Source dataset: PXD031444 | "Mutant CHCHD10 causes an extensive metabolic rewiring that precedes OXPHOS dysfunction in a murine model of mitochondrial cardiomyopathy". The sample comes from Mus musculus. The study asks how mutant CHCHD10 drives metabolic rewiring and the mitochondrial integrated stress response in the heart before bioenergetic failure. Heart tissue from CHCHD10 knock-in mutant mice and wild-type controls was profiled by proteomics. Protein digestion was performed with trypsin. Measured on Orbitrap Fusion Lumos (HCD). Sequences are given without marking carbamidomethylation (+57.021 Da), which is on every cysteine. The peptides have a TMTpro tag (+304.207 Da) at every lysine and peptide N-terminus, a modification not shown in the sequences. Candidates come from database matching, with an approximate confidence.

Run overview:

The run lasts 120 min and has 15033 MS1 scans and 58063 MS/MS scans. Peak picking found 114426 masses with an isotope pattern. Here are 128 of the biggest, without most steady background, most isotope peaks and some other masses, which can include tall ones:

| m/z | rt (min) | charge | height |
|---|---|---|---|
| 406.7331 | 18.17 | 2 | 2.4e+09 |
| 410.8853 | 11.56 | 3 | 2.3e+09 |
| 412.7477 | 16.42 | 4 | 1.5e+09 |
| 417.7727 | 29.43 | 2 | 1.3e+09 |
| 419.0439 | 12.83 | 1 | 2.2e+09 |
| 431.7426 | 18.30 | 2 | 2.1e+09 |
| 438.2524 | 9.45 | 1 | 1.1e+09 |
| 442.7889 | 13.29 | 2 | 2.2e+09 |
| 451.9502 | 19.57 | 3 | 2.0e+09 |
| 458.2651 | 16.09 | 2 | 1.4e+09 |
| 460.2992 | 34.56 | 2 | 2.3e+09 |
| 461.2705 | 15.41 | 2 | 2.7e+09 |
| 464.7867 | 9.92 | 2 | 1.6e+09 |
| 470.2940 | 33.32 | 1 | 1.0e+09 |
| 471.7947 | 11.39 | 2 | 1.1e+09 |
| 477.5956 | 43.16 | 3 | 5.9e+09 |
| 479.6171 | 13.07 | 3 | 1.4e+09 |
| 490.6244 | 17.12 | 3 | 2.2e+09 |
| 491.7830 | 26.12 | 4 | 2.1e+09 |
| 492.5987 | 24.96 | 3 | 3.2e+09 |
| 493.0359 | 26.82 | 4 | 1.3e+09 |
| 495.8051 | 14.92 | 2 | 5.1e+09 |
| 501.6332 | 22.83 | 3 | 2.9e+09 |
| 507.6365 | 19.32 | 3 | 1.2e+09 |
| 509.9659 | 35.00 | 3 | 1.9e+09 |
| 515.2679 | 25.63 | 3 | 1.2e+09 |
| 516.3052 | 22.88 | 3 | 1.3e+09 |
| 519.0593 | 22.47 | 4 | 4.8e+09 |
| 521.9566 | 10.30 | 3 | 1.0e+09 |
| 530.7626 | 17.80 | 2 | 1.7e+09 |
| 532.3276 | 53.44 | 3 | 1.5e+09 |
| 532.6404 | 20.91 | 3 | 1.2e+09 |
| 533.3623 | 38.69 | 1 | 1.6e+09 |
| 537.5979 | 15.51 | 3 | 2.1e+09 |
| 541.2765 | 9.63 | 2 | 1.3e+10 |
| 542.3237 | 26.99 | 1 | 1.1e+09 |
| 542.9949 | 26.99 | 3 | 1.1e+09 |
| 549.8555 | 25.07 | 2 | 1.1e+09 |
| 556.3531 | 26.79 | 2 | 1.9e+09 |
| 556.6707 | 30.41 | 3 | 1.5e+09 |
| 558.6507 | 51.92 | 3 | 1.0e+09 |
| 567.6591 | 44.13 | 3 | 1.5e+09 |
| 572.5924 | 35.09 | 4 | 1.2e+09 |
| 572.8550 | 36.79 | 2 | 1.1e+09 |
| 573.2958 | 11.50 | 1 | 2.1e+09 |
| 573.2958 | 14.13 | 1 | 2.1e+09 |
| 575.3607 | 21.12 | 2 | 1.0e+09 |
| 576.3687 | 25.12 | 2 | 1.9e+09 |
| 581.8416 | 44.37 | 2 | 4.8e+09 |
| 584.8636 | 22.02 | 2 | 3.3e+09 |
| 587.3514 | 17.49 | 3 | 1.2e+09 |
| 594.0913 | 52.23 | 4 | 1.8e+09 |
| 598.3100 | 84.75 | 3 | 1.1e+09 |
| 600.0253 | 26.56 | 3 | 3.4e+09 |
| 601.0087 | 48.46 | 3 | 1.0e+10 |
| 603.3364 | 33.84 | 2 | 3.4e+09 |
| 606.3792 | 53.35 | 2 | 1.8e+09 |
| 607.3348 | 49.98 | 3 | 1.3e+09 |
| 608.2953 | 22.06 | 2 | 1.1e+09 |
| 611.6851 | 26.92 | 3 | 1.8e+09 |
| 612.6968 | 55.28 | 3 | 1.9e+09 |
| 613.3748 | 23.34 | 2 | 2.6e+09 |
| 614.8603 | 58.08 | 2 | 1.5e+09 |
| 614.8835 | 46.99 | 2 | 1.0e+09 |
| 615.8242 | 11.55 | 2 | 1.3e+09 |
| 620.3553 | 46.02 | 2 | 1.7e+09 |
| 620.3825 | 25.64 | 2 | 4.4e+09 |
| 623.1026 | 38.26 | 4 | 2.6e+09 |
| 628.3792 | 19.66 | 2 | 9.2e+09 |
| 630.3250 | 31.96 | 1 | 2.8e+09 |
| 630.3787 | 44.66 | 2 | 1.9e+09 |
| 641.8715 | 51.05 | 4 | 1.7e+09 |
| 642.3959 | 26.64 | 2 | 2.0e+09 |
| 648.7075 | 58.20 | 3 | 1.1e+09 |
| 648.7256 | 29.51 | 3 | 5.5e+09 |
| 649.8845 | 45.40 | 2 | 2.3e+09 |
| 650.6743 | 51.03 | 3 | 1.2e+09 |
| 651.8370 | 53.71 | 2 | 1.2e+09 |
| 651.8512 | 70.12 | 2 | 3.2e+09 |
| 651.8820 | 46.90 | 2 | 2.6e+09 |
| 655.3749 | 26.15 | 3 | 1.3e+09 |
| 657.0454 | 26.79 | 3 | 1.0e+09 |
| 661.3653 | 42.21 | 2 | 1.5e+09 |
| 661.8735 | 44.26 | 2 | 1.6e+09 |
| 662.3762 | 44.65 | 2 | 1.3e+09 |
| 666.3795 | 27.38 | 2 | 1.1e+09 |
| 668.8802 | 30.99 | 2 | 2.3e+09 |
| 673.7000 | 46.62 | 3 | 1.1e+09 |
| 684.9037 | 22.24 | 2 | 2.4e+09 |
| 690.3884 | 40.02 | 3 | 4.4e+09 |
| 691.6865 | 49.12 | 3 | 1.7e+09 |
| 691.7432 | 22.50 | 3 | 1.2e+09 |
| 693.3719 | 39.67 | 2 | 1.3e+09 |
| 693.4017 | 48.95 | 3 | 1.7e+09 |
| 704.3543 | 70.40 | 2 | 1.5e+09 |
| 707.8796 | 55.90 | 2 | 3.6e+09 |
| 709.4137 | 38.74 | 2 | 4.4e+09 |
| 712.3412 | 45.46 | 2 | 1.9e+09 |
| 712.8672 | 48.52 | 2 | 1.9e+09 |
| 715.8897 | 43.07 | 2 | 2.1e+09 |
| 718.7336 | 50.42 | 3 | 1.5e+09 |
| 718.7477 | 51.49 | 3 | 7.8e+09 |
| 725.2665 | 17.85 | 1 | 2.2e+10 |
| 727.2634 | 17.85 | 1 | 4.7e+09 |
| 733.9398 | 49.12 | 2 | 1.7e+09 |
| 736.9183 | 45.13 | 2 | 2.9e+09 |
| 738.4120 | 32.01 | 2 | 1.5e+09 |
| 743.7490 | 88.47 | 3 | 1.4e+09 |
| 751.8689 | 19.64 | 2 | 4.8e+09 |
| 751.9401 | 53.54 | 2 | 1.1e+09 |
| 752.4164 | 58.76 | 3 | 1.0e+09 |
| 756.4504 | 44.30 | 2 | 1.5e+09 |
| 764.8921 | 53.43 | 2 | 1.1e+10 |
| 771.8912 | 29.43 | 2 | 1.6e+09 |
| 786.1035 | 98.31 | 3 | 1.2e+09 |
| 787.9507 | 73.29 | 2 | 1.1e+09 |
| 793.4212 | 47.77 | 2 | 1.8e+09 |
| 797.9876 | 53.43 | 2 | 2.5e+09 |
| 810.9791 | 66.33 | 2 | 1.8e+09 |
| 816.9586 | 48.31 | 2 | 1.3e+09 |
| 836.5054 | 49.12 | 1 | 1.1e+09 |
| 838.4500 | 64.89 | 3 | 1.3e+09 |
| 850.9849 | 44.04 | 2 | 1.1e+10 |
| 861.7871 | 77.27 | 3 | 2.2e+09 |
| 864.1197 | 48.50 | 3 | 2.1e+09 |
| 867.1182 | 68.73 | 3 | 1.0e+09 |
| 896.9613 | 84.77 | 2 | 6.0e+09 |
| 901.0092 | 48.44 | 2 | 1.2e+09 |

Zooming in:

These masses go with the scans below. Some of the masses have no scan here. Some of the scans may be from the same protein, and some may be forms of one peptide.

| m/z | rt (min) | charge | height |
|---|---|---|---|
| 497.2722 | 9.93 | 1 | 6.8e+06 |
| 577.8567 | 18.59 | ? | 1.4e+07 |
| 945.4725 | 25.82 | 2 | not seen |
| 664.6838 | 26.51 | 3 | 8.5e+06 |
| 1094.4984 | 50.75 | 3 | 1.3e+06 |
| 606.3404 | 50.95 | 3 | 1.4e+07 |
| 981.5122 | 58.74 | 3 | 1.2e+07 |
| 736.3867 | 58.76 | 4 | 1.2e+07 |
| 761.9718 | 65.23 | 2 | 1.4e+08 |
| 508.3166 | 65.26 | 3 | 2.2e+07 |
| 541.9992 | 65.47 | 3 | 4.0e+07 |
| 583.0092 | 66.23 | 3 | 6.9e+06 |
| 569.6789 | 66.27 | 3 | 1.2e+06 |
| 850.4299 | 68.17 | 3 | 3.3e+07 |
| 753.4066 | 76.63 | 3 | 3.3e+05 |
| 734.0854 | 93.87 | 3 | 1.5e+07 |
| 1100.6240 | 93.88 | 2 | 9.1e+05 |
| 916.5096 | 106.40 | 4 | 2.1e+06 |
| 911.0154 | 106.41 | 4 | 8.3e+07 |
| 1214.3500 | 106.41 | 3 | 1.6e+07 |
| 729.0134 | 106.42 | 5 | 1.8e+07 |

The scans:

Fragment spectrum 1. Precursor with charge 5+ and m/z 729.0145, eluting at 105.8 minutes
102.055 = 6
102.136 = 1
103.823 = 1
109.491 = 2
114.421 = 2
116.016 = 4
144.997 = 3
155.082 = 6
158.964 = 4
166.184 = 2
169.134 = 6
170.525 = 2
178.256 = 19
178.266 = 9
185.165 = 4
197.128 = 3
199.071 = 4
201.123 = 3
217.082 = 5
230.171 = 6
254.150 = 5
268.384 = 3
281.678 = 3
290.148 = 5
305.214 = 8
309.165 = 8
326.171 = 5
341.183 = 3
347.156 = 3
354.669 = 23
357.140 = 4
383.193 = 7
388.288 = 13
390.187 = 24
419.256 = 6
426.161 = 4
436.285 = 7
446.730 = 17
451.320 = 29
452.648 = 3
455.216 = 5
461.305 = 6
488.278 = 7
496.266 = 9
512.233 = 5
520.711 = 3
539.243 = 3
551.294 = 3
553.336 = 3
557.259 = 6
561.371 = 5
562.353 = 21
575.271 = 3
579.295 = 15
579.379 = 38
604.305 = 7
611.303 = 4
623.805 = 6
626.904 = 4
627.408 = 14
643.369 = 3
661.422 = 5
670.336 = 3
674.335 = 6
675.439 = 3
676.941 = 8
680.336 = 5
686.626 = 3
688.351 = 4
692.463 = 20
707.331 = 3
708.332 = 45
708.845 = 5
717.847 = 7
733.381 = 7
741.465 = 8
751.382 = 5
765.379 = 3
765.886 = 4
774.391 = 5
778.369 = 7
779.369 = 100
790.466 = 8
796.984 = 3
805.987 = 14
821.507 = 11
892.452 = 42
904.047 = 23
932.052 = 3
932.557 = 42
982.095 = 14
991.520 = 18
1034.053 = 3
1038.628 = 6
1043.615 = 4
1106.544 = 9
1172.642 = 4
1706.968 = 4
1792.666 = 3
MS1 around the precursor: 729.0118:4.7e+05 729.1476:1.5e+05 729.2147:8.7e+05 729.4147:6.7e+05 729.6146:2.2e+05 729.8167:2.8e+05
Explained peaks: {"imm. E": 102.055, "internal GP": 155.082, "internal PV-CO": 169.134, "internal PV": 197.128, "internal DT-H2O": 199.071, "internal SL": 201.123, "internal DT": 217.082, "internal VGP": 254.150, "y2-NH3 2+": 281.678, "tag ion": 305.214, "internal PVE": 326.171, "internal TGTS": 347.156, "internal GPVE": 383.193, "b2": 419.256, "y1": 451.320, "internal PVEE": 455.216, "a3": 551.294, "y2-H2O": 561.371, "y2-NH3": 562.353, "b3": 579.295, "y2": 579.379, "y5 2+": 627.408, "internal EVK": 661.422, "y3-NH3": 675.439, "y6 2+": 676.941, "a4": 680.336, "y3": 692.463, "b4": 708.332, "y7 2+": 741.465, "b5": 779.369, "internal EEVK": 790.466, "y8-H2O 2+": 796.984, "y8 2+": 805.987, "y4": 821.507, "b6": 892.452, "y10 2+": 904.047, "y11 2+": 932.557, "y12 2+": 982.095, "b7": 991.520, "y13 2+": 1038.628, "b8": 1106.544}
ID: GGCEAIVDTGTSLLVGPVEEVKELQK, 0.99
From: Cathepsin D (Ctsd, P18242)

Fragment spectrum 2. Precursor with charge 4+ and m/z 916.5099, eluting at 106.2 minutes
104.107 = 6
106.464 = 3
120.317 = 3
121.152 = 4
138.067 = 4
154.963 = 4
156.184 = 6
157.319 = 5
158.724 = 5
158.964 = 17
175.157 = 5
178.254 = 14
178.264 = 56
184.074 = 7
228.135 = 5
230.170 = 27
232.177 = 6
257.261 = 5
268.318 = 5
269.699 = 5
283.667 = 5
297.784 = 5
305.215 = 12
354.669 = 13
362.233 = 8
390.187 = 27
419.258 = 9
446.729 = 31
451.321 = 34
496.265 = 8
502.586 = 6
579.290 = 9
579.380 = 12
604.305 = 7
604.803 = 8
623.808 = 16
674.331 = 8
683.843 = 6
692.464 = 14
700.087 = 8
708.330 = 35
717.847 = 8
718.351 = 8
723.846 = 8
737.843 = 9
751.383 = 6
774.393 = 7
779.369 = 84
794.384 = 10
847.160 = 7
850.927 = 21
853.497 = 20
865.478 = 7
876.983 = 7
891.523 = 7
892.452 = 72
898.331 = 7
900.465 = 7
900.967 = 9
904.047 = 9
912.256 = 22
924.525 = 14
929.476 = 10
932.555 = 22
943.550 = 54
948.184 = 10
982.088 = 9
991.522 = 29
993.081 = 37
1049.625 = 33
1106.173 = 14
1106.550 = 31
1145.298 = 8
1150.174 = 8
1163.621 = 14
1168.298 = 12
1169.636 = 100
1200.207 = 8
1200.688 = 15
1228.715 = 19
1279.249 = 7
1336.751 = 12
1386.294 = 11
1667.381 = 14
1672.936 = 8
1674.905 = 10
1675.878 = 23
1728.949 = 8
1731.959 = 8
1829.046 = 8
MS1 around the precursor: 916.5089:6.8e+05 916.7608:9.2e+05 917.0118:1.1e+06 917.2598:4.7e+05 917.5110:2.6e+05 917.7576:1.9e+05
Relative to scan 1, the neutral mass is about 21.97 Da heavier. The peaks in common include scan 1's b4, b5, b6, b7, b8, y1, y2 and y3. Moved by the same mass, divided by the ion's charge: scan 1's y11 2+ to 943.550, y12 2+ to 993.081, y13 2+ to 1049.625.
Explained peaks: {"tag ion": 305.215, "b1": 362.233, "b2": 419.258, "y1": 451.321, "b3": 579.290, "y2": 579.380, "y3": 692.464, "y13 3+": 700.087, "b4": 708.330, "b5": 779.369, "b6": 892.452, "parent-NH3 4+": 912.256, "y20 3+": 924.525, "y11 2+": 943.550, "b7": 991.522, "y12 2+": 993.081, "y13 2+": 1049.625, "y14 2+": 1106.173, "b8": 1106.550, "y16 2+": 1200.207, "y17 2+": 1228.715, "y18 2+": 1279.249, "y19 2+": 1336.751, "y20 2+": 1386.294}
ID: GGCEAIVDTGTSLLVGPVEEVKELQK, carrying a sodium ion in place of a proton (+21.982 Da) at an undetermined site, 0.90
From: Cathepsin D (Ctsd, P18242)

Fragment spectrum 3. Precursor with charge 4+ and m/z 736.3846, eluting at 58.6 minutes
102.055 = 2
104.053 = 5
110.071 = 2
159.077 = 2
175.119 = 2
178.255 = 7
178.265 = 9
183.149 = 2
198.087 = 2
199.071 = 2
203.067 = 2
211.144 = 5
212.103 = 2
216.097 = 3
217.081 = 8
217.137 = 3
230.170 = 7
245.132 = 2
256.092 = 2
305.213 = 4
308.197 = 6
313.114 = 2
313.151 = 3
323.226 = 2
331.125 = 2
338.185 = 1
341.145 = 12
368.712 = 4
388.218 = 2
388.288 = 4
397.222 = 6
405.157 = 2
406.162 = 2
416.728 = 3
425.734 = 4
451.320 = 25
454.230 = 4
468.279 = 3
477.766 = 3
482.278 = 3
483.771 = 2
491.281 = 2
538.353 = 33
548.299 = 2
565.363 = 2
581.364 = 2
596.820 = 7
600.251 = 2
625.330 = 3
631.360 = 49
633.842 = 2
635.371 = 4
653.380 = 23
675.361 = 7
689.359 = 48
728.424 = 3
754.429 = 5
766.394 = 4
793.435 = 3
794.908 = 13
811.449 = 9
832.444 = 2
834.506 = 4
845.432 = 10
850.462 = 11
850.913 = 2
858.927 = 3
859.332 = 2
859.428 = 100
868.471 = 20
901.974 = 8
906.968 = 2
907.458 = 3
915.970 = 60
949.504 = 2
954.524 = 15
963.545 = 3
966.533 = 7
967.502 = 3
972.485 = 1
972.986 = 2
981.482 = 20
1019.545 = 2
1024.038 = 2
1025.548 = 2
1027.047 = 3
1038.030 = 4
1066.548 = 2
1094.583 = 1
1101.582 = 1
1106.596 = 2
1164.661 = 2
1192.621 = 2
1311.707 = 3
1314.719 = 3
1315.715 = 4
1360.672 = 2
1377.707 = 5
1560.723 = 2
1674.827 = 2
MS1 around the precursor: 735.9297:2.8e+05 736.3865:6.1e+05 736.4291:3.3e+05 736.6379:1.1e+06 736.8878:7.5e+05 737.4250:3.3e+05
Explained peaks: {"imm. E": 102.055, "imm. M": 104.053, "internal GT": 159.077, "internal GGT-H2O": 198.087, "internal TD-H2O": 199.071, "internal DS": 203.067, "internal PGG": 212.103, "internal GGT": 216.097, "internal TD": 217.081, "internal LM-CO": 217.137, "internal LM": 245.132, "tag ion": 305.213, "internal GGTD": 331.125, "internal PGGE": 341.145, "y4-H2O 2+": 368.712, "y5-H2O 2+": 397.222, "y6-H2O 2+": 425.734, "y1": 451.320, "internal PGGEL": 454.230, "b1": 468.279, "y7-H2O 2+": 482.278, "b5 2+": 483.771, "y7 2+": 491.281, "y2": 538.353, "b2": 581.364, "b7 2+": 596.820, "b8 2+": 625.330, "y3-H2O": 635.371, "y3": 653.380, "b9 2+": 689.359, "y4": 754.429, "b11 2+": 766.394, "y5-H2O": 793.435, "b12 2+": 794.908, "y5": 811.449, "y6-H2O": 850.462, "b13-NH3 2+": 850.913, "b13 2+": 859.428, "y6": 868.471, "b14-H2O 2+": 906.968, "b14-NH3 2+": 907.458, "b14 2+": 915.970, "b5-NH3": 949.504, "y7-H2O": 963.545, "b5": 966.533, "b15-H2O 2+": 972.485, "b15-NH3 2+": 972.986, "b15 2+": 981.482, "b16 2+": 1038.030, "b17 2+": 1066.548, "y8-H2O": 1094.583, "b7": 1192.621, "b9-NH3": 1360.672, "b9": 1377.707}
ID: YLNRDPEGQPGGELMLGGTDSK, 0.99
From: Cathepsin D (Ctsd, P18242)

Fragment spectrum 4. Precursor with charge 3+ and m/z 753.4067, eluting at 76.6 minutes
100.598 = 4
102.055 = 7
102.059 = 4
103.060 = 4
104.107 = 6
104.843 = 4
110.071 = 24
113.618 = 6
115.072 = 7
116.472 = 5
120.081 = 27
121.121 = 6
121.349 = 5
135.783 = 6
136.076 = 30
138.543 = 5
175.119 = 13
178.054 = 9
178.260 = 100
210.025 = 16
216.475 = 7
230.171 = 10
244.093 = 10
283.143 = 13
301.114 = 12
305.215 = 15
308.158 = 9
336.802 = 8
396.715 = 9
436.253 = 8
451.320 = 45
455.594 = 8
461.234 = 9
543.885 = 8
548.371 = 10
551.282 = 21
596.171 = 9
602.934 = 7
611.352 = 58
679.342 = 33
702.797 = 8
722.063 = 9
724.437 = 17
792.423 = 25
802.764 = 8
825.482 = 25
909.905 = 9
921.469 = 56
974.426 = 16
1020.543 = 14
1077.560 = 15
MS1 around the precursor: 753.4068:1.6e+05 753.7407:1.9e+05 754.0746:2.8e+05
Explained peaks: {"imm. E": 102.055, "internal GNE": 301.114, "tag ion": 305.215, "b1": 436.253, "y1": 451.320, "b2": 551.282, "y2": 611.352, "b3": 679.342, "y3": 724.437, "b4": 792.423, "y4": 825.482, "b5": 921.469, "b6": 1020.543, "b7": 1077.560}
ID: MDQLEVGNELTLCK, 0.99
From: Cathepsin D (Ctsd, P18242)

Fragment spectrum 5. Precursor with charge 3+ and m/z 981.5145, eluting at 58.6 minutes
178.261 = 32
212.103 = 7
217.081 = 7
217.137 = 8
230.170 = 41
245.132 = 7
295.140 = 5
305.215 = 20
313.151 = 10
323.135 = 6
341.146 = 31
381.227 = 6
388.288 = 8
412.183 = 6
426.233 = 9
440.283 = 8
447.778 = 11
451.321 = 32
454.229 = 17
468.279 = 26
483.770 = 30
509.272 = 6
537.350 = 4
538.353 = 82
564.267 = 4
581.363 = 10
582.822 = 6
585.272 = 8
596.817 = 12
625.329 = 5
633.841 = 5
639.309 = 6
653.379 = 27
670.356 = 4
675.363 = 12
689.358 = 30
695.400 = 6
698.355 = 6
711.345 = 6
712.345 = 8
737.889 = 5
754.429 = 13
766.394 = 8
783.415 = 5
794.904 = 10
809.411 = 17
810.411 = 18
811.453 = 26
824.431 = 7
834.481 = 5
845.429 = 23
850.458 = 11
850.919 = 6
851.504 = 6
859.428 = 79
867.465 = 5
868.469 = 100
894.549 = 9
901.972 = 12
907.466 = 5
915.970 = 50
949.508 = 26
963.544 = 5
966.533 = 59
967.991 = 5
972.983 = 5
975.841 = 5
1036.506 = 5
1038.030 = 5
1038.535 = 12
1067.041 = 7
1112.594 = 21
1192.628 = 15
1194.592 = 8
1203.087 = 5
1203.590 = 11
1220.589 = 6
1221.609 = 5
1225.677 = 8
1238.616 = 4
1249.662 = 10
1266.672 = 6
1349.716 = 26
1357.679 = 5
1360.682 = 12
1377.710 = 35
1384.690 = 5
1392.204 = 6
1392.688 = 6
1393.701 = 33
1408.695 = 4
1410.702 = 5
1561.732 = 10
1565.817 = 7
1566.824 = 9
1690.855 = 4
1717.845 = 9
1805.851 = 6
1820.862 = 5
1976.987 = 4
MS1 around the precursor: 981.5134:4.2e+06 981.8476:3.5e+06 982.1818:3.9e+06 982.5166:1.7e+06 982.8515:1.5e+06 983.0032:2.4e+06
Same neutral mass as scan 3, in a different charge state and at about the same time. The peaks in common include that scan's b14 2+, b16 2+, y1, y2, y3, y4, y5 and y6.
Explained peaks: {"internal PGG": 212.103, "internal TD": 217.081, "internal LM-CO": 217.137, "internal LM": 245.132, "tag ion": 305.215, "internal PGGE": 341.146, "internal PEGQ": 412.183, "a1": 440.283, "y1": 451.321, "internal PGGEL": 454.229, "b1": 468.279, "b5 2+": 483.770, "y2": 538.353, "b2": 581.363, "internal PGGELM": 585.272, "b7 2+": 596.817, "b8 2+": 625.329, "y3": 653.379, "b9 2+": 689.358, "b3": 695.400, "b10 2+": 737.889, "y4": 754.429, "b11 2+": 766.394, "y13 2+": 783.415, "b12 2+": 794.904, "y5": 811.453, "b4-NH3": 834.481, "y6-H2O": 850.458, "b13-NH3 2+": 850.919, "b4": 851.504, "b13 2+": 859.428, "y6": 868.469, "b14 2+": 915.970, "b5-NH3": 949.508, "y7-H2O": 963.544, "b5": 966.533, "b15-NH3 2+": 972.983, "parent-NH3 3+": 975.841, "b16 2+": 1038.030, "b16 2+ M+1": 1038.535, "y8": 1112.594, "b7": 1192.628, "b20 2+": 1203.087, "b20 2+ M+1": 1203.590, "y9": 1225.677, "a9": 1349.716, "b9-NH3": 1360.682, "b9": 1377.710, "y13": 1565.817, "y13 M+1": 1566.824, "b13": 1717.845, "y17": 1976.987}
ID: YLNRDPEGQPGGELMLGGTDSK, 0.99
From: Cathepsin D (Ctsd, P18242)

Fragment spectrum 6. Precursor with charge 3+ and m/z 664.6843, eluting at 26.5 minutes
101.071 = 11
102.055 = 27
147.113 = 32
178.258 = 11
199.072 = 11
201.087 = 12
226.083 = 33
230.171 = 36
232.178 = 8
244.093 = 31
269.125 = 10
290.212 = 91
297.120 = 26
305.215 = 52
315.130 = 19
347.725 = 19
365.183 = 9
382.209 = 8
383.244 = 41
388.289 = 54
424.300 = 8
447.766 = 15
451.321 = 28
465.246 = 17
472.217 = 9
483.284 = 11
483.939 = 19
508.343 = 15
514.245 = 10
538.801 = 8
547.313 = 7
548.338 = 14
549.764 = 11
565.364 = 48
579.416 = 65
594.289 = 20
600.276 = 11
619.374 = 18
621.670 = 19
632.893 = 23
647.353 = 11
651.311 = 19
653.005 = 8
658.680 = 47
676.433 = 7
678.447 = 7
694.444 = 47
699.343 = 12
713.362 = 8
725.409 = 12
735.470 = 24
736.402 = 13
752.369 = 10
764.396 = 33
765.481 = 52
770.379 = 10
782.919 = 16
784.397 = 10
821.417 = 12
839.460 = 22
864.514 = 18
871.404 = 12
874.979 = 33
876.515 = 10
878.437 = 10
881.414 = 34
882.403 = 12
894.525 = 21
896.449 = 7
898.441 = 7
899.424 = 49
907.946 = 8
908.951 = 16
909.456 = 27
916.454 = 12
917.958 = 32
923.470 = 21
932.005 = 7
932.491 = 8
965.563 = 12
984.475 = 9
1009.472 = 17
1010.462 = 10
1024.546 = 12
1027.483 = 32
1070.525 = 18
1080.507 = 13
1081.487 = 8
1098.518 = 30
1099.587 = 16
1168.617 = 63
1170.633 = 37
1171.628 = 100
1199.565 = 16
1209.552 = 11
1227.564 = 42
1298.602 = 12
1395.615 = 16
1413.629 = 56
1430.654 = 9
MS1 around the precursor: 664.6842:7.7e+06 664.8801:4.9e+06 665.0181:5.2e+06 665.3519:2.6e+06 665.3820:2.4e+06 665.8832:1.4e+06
Explained peaks: no assignments
ID: no reliable match

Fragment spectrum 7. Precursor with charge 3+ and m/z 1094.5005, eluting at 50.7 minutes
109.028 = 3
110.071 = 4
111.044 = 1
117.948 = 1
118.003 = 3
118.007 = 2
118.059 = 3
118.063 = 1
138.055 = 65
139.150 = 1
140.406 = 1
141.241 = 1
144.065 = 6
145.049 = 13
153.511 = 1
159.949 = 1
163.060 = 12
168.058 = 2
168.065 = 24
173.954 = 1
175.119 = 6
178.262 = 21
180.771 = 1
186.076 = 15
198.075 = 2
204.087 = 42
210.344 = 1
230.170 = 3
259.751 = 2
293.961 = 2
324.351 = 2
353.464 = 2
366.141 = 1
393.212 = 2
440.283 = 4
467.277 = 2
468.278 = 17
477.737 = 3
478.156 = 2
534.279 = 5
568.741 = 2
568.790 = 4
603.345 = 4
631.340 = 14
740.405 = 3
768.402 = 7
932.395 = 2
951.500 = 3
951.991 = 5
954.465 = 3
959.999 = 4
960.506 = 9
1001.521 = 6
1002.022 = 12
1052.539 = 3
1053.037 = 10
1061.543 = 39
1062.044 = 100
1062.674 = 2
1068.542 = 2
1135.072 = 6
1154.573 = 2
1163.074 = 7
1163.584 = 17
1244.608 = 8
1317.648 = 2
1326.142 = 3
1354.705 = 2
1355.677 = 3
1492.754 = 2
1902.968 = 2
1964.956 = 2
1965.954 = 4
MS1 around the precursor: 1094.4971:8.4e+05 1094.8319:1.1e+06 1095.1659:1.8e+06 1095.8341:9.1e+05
Explained peaks: {"imm. H": 110.071, "ox HexNAc fragment": 138.055, "ox HexNAc fragment": 144.065, "ox HexNAc-2H2O": 168.065, "y1": 175.119, "ox HexNAc-H2O": 186.076, "ox HexNAc": 204.087, "ox HexHexNAc": 366.141, "a1": 440.283, "b1": 468.278, "b5 2+": 477.737, "b6 2+": 534.279, "b7-H2O 2+": 568.790, "a2": 603.345, "b2": 631.340, "a3": 740.405, "b3": 768.402, "b5": 954.465, "Y0 2+": 959.999, "Y1 2+": 1061.543, "b7": 1154.573, "Y2 2+": 1163.074, "Y2 2+ M+1": 1163.584, "b8": 1317.648}
ID: YYHGELSYLNVTR plus an N-glycan near 1362 Da; its composition is open, 0.90
From: Cathepsin D (Ctsd, P18242)

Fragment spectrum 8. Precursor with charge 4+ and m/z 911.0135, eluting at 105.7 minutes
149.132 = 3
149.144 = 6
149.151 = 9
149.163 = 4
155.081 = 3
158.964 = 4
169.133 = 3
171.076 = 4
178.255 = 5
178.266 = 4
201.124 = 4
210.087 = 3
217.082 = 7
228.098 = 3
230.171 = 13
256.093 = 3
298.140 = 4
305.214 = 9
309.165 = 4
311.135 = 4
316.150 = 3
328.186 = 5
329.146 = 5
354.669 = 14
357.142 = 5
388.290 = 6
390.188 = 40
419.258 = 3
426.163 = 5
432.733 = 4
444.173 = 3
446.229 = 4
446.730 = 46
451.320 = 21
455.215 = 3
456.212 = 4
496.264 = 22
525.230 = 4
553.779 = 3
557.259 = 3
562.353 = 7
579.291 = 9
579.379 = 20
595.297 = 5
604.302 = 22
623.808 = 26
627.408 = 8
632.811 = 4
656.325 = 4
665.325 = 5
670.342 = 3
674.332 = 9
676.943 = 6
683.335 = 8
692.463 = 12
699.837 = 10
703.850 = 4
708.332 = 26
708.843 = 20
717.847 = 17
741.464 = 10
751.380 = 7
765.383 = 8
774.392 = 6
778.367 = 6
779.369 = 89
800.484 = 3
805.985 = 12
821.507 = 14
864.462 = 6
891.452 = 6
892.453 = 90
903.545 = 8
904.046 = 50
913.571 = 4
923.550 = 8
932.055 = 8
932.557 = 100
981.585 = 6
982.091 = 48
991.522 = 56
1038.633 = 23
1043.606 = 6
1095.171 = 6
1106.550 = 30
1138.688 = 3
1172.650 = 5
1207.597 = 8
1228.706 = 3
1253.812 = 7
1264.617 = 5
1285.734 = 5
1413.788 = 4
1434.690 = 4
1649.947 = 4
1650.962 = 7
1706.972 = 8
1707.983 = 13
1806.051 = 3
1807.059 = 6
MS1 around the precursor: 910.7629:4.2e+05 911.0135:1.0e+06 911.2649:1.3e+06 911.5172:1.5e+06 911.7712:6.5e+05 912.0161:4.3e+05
Same neutral mass as scan 1, at another charge and at about the same time. The peaks in common include that scan's y5 2+, y6 2+, y7 2+, y8 2+, y10 2+, y11 2+, y12 2+ and y13 2+.
Explained peaks: {"internal GP": 155.081, "internal SL": 201.124, "internal DT": 217.082, "internal VDT-H2O": 298.140, "tag ion": 305.214, "internal VDT": 316.150, "internal IVD": 328.186, "b2": 419.258, "y1": 451.320, "internal PVEE": 455.215, "y2-NH3": 562.353, "b3": 579.291, "y2": 579.379, "y5 2+": 627.408, "y6 2+": 676.943, "y3": 692.463, "b4": 708.332, "y7 2+": 741.464, "b5": 779.369, "y8 2+": 805.985, "y4": 821.507, "a6": 864.462, "b6": 892.453, "y10 2+": 904.046, "y11-H2O 2+": 923.550, "y11 2+": 932.557, "y12 2+": 982.091, "b7": 991.522, "y13 2+": 1038.633, "y14 2+": 1095.171, "b8": 1106.550, "y15 2+": 1138.688, "b9": 1207.597, "y5": 1253.812, "b10": 1264.617, "b12-H2O": 1434.690}
ID: GGCEAIVDTGTSLLVGPVEEVKELQK, 0.99
From: Cathepsin D (Ctsd, P18242)

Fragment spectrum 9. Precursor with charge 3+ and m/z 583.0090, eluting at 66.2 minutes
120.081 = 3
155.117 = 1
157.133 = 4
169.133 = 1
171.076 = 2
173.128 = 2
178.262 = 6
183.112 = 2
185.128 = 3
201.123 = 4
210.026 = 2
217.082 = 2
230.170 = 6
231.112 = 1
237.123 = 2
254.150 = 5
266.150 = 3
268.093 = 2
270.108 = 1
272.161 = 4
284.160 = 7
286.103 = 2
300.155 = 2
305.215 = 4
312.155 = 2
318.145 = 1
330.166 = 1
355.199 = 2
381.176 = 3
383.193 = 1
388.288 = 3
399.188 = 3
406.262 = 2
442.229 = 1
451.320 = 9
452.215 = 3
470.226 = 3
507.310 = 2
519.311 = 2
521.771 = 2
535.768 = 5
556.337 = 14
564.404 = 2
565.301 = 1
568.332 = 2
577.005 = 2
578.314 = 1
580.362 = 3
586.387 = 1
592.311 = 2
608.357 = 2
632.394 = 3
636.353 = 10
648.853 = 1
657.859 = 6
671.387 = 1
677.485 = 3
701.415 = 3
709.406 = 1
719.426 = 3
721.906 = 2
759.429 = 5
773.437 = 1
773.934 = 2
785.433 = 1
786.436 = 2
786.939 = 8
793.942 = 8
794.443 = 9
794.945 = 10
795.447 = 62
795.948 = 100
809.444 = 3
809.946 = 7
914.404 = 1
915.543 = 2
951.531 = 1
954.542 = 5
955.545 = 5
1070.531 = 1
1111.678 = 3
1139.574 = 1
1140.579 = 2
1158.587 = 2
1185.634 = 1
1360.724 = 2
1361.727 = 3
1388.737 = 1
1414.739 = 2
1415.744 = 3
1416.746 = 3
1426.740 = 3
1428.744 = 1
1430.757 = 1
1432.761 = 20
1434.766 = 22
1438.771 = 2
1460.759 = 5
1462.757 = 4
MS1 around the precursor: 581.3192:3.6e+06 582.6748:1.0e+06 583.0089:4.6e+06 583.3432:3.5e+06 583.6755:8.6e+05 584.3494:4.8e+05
Explained peaks: {"tag ion": 305.215, "b1": 406.262, "y1": 451.320, "b2": 507.310, "y7 2+": 556.337, "y2": 564.404, "parent-H2O 3+": 577.005, "a3": 608.357, "b3": 636.353, "y9 2+": 671.387, "y3": 677.485, "y5": 915.543, "b7": 1070.531}
ID: TTEPVSELLK, carrying a sodium ion in place of a proton (+21.982 Da) at an undetermined site, 0.40 / none of these, 0.60
From: Cathepsin D (Ctsd, P18242), if the peptide is right

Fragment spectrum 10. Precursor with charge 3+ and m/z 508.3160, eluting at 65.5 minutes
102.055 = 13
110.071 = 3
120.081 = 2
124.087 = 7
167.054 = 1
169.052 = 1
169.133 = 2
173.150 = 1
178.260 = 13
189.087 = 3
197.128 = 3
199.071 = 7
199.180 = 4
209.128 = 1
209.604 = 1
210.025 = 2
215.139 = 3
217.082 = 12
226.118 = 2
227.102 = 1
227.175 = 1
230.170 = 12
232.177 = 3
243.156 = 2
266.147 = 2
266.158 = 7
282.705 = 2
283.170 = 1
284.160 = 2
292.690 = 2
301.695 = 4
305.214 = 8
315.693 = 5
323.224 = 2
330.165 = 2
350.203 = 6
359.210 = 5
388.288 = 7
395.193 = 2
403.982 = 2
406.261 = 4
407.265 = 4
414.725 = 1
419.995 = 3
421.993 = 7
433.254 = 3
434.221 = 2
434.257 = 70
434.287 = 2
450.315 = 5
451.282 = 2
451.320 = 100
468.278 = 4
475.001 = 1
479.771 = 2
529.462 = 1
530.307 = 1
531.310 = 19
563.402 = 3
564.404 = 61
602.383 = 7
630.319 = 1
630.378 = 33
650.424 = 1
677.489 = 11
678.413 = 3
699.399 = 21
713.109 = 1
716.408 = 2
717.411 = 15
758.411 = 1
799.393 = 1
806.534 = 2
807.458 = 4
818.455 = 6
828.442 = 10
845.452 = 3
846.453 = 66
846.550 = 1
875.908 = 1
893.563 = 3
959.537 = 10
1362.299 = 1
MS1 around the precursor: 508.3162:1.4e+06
Explained peaks: {"imm. E": 102.055, "internal PV-CO": 169.133, "internal SE-CO": 189.087, "internal PV": 197.128, "internal SE-H2O": 199.071, "internal LL-CO": 199.180, "internal SE": 217.082, "internal LL": 227.175, "y2 2+": 282.705, "internal PVS": 284.160, "tag ion": 305.214, "internal SEL": 330.165, "a1": 406.261, "b1": 434.257, "y1": 451.320, "b2": 531.310, "y2": 564.404, "a3": 602.383, "b3": 630.378, "y3": 677.489, "b4-H2O": 699.399, "b4": 717.411, "y4": 806.534, "a5": 818.455, "b5-H2O": 828.442, "b5": 846.453, "y5": 893.563, "b6": 959.537}
ID: EPVSELLK, 0.99
From: Cathepsin D (Ctsd, P18242)

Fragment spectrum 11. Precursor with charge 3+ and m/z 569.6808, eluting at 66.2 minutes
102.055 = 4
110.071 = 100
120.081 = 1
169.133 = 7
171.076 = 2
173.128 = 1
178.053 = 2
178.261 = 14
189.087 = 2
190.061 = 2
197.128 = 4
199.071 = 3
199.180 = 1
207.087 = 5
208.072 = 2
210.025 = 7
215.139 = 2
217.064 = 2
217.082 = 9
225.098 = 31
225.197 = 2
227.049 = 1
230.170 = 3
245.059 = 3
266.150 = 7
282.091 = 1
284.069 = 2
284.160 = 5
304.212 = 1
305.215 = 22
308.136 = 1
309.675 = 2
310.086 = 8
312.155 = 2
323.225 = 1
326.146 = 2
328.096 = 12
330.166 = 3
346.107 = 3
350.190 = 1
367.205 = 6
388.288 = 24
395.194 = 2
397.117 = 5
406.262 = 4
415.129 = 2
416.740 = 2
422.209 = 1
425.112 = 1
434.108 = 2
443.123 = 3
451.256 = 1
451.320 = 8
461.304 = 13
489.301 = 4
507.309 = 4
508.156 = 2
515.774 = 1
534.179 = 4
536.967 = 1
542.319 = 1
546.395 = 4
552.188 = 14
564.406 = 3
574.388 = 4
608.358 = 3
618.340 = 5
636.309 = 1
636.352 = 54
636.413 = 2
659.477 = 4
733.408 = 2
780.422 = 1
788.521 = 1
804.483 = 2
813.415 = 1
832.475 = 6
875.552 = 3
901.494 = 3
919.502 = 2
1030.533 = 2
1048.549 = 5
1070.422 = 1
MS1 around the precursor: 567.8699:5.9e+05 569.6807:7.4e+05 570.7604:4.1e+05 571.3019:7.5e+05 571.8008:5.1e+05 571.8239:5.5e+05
Explained peaks: no assignments
ID: unknown

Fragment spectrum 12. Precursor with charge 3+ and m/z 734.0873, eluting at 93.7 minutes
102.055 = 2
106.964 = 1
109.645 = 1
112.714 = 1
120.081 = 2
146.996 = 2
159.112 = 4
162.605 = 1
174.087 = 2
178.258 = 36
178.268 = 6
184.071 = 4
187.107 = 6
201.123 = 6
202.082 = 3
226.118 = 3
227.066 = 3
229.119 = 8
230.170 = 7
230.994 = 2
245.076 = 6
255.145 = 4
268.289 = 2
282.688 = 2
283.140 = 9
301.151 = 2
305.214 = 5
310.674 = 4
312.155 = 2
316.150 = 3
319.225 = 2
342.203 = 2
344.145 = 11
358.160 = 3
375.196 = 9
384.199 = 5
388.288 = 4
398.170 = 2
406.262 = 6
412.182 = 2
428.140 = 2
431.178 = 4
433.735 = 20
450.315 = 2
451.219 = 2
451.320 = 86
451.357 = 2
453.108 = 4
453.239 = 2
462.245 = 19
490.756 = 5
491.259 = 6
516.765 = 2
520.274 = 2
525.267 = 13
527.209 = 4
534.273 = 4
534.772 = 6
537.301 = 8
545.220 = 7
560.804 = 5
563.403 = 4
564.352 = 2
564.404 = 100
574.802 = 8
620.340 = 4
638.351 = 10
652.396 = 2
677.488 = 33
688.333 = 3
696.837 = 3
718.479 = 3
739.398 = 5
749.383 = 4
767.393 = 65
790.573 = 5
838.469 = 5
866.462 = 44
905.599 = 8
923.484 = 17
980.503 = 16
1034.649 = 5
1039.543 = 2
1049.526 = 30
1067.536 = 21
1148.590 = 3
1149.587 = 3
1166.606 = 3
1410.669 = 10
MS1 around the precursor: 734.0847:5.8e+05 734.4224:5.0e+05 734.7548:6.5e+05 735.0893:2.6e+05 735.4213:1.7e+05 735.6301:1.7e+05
Explained peaks: {"imm. E": 102.055, "internal SV-CO": 159.112, "internal GGS-H2O": 184.071, "internal SV": 187.107, "internal EV-CO": 201.123, "internal GGS": 202.082, "internal ED-H2O": 227.066, "internal EV": 229.119, "internal ED": 245.076, "internal VGGS": 301.151, "tag ion": 305.214, "internal SVE": 316.150, "internal DLI": 342.203, "internal VED": 344.145, "internal EDL": 358.160, "b1": 406.262, "internal SVED": 431.178, "y1": 451.320, "b2": 537.301, "y2": 564.404, "b3-H2O": 620.340, "b3": 638.351, "y3": 677.488, "a4": 739.398, "b4-H2O": 749.383, "b4": 767.393, "y4": 790.573, "a5": 838.469, "b5": 866.462, "y5": 905.599, "b6": 923.484, "b7": 980.503, "y6": 1034.649, "a8": 1039.543, "b8-H2O": 1049.526, "b8": 1067.536, "b9-H2O": 1148.590, "b9-H2O M+1": 1149.587, "b9": 1166.606, "b11": 1410.669}
ID: TMTEVGGSVEDLILK, 0.99
From: Cathepsin D (Ctsd, P18242)

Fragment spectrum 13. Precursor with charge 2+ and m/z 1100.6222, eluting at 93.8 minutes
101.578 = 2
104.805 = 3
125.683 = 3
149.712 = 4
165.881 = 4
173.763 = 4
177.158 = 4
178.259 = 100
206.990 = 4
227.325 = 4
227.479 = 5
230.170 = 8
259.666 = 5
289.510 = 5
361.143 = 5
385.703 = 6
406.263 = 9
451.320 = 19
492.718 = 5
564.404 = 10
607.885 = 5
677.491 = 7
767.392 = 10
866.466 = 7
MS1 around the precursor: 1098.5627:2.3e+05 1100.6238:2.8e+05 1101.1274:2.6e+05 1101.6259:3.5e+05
Same neutral mass as scan 12, at another charge and at about the same time. The peaks in common include scan 12's b1, b4, b5, y1, y2 and y3.
Explained peaks: {"b1": 406.263, "y1": 451.320, "y2": 564.404, "y3": 677.491, "b4": 767.392, "b5": 866.466}
ID: TMTEVGGSVEDLILK, 0.90
From: Cathepsin D (Ctsd, P18242)

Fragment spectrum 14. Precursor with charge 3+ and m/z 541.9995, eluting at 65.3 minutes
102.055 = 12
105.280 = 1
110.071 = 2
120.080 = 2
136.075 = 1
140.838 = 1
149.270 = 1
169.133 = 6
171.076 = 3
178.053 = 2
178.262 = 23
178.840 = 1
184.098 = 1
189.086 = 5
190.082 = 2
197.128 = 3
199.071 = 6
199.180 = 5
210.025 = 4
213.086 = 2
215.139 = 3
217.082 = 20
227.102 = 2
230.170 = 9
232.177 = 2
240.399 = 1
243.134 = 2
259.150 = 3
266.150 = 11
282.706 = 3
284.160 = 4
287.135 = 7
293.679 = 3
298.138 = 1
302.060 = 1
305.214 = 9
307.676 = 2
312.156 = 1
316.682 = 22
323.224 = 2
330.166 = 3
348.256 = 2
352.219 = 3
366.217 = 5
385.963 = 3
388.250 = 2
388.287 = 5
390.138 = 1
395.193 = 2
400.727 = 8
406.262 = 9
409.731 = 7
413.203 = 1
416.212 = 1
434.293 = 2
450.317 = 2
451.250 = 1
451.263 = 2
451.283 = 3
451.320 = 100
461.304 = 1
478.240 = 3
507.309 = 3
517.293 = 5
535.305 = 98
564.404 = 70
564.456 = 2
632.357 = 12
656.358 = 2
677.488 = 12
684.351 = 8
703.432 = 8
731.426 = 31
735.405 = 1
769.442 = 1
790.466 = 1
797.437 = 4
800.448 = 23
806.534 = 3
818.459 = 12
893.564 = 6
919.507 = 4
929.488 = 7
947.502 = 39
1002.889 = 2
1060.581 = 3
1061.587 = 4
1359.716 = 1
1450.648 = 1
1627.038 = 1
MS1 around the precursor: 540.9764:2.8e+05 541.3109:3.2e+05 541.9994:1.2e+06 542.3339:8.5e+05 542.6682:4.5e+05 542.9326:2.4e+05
Against scan 10, this peptide measures about 101.05 Da heavier. Recurring here: scan 10's y1, y2, y2 2+, y3, y4 and y5. Shifted by that mass: that scan's b1 to 535.305 (b2 here), b2 to 632.357 (b3 here), b3 to 731.426 (b4 here), b4 to 818.459 (b5 here), b5 to 947.502 (b6 here).
Explained peaks: {"imm. E": 102.055, "internal PV-CO": 169.133, "internal SE-CO": 189.086, "internal PV": 197.128, "internal SE-H2O": 199.071, "internal EL-CO": 215.139, "internal SE": 217.082, "internal EP": 227.102, "internal EL": 243.134, "internal PVS-H2O": 266.150, "y2 2+": 282.706, "internal PVS": 284.160, "tag ion": 305.214, "internal SEL-H2O": 312.156, "internal SEL": 330.166, "b1": 406.262, "internal EPVS": 413.203, "y1-NH3": 434.293, "y1": 451.320, "a2": 507.309, "b2-H2O": 517.293, "b2": 535.305, "y2": 564.404, "b3": 632.357, "y3": 677.488, "a4": 703.432, "b4": 731.426, "a5": 790.466, "b5-H2O": 800.448, "y4": 806.534, "b5": 818.459, "y5": 893.564, "a6": 919.507, "b6-H2O": 929.488, "b6": 947.502, "b7": 1060.581}
ID: TEPVSELLK, 0.99
From: Cathepsin D (Ctsd, P18242)

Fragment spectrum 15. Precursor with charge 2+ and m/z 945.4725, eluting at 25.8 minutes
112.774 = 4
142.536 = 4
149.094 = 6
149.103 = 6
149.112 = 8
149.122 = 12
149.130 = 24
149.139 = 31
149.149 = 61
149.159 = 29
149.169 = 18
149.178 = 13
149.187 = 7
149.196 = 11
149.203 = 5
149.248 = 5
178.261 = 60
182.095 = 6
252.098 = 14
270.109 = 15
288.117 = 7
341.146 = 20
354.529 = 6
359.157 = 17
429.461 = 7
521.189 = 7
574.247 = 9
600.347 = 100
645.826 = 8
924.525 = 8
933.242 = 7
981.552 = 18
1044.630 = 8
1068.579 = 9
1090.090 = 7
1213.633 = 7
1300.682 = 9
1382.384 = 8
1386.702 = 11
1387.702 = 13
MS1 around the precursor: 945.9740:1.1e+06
Explained peaks: no assignments
ID: no reliable match

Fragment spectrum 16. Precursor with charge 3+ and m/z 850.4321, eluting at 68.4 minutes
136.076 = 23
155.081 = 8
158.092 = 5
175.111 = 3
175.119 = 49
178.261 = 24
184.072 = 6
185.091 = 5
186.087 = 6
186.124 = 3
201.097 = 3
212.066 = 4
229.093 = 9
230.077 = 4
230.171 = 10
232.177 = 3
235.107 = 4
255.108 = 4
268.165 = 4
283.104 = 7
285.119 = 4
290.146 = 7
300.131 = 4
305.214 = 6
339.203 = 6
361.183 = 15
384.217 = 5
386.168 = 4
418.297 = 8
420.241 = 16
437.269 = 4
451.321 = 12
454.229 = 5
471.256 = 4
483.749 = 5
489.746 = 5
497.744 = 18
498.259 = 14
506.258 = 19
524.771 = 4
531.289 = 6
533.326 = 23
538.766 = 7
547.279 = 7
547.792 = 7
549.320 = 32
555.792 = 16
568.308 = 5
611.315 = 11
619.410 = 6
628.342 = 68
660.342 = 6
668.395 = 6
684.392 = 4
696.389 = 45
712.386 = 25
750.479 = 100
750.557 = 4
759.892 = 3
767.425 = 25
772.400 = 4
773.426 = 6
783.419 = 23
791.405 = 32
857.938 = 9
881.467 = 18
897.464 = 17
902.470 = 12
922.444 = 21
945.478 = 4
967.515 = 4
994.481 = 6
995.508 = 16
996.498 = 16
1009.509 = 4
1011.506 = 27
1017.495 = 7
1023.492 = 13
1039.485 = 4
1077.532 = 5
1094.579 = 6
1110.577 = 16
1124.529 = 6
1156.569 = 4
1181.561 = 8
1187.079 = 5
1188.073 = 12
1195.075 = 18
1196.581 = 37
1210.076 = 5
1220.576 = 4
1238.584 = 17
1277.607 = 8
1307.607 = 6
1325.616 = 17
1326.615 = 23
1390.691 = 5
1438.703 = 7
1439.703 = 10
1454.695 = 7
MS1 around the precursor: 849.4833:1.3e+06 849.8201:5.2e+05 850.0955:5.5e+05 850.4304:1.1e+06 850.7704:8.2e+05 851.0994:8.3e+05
Explained peaks: {"y1-NH3": 158.092, "y1": 175.119, "tag ion": 305.214, "b1": 418.297, "y6": 660.342, "y7": 773.426, "y14 2+": 857.938, "y8": 902.470, "b12 2+": 945.478, "b14 2+": 1009.509, "y9": 1017.495, "b6": 1077.532, "y10-NH3": 1156.569}
ID: LCQENQWLRDELAGTQQR, 0.90
From: Kinesin light chain 4 (Klc4, Q9DBS5)
Further peaks fit a co-eluting peptide: DLYANNVLSGGTTM[Oxidation]YPGIADR, 3+, precursor 850.10. Ions: y2 290.146, y3 361.183, y5 531.289, b2 533.326, y6 628.342, b3 696.389, b4 767.425, y7 791.405, b5 881.467, b6 995.508, y9 1039.485, b7 1094.579, y14 1454.695

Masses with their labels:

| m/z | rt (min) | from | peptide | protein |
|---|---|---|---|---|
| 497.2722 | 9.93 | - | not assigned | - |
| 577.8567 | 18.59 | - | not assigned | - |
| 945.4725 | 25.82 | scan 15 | not assigned | - |
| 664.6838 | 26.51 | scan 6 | not assigned | - |
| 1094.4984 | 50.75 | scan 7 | YYHGELSYLNVTR plus an N-glycan near 1362 Da; its composition is open | Ctsd |
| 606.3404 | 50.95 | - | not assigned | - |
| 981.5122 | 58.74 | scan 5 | YLNRDPEGQPGGELMLGGTDSK | Ctsd |
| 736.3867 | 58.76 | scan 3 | YLNRDPEGQPGGELMLGGTDSK | Ctsd |
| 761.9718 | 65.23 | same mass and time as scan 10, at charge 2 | EPVSELLK | Ctsd |
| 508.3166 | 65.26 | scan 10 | EPVSELLK | Ctsd |
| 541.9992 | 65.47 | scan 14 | TEPVSELLK | Ctsd |
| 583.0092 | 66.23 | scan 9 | TTEPVSELLK, carrying a sodium ion in place of a proton (+21.982 Da) at an undetermined site (only a guess) | Ctsd, if the peptide is right |
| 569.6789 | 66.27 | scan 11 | not assigned | - |
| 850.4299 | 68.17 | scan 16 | LCQENQWLRDELAGTQQR | Klc4 |
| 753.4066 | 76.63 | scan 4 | MDQLEVGNELTLCK | Ctsd |
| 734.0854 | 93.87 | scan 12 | TMTEVGGSVEDLILK | Ctsd |
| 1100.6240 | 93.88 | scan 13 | TMTEVGGSVEDLILK | Ctsd |
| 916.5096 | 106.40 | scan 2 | GGCEAIVDTGTSLLVGPVEEVKELQK with a sodium ion in place of a proton (+21.982 Da) (unlocalised) | Ctsd |
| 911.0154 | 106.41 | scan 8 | GGCEAIVDTGTSLLVGPVEEVKELQK | Ctsd |
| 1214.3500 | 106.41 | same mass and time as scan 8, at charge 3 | GGCEAIVDTGTSLLVGPVEEVKELQK | Ctsd |
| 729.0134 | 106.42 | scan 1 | GGCEAIVDTGTSLLVGPVEEVKELQK | Ctsd |

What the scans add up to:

- Scans 1, 2, 3, 4, 5, 7, 8, 10, 12, 13 and 14: 7 peptides of Cathepsin D (Ctsd, P18242). These scans cover residues 35-49, 64-72, 230-264 and 272-311 of its 410 residues. Scan 9 may belong here too.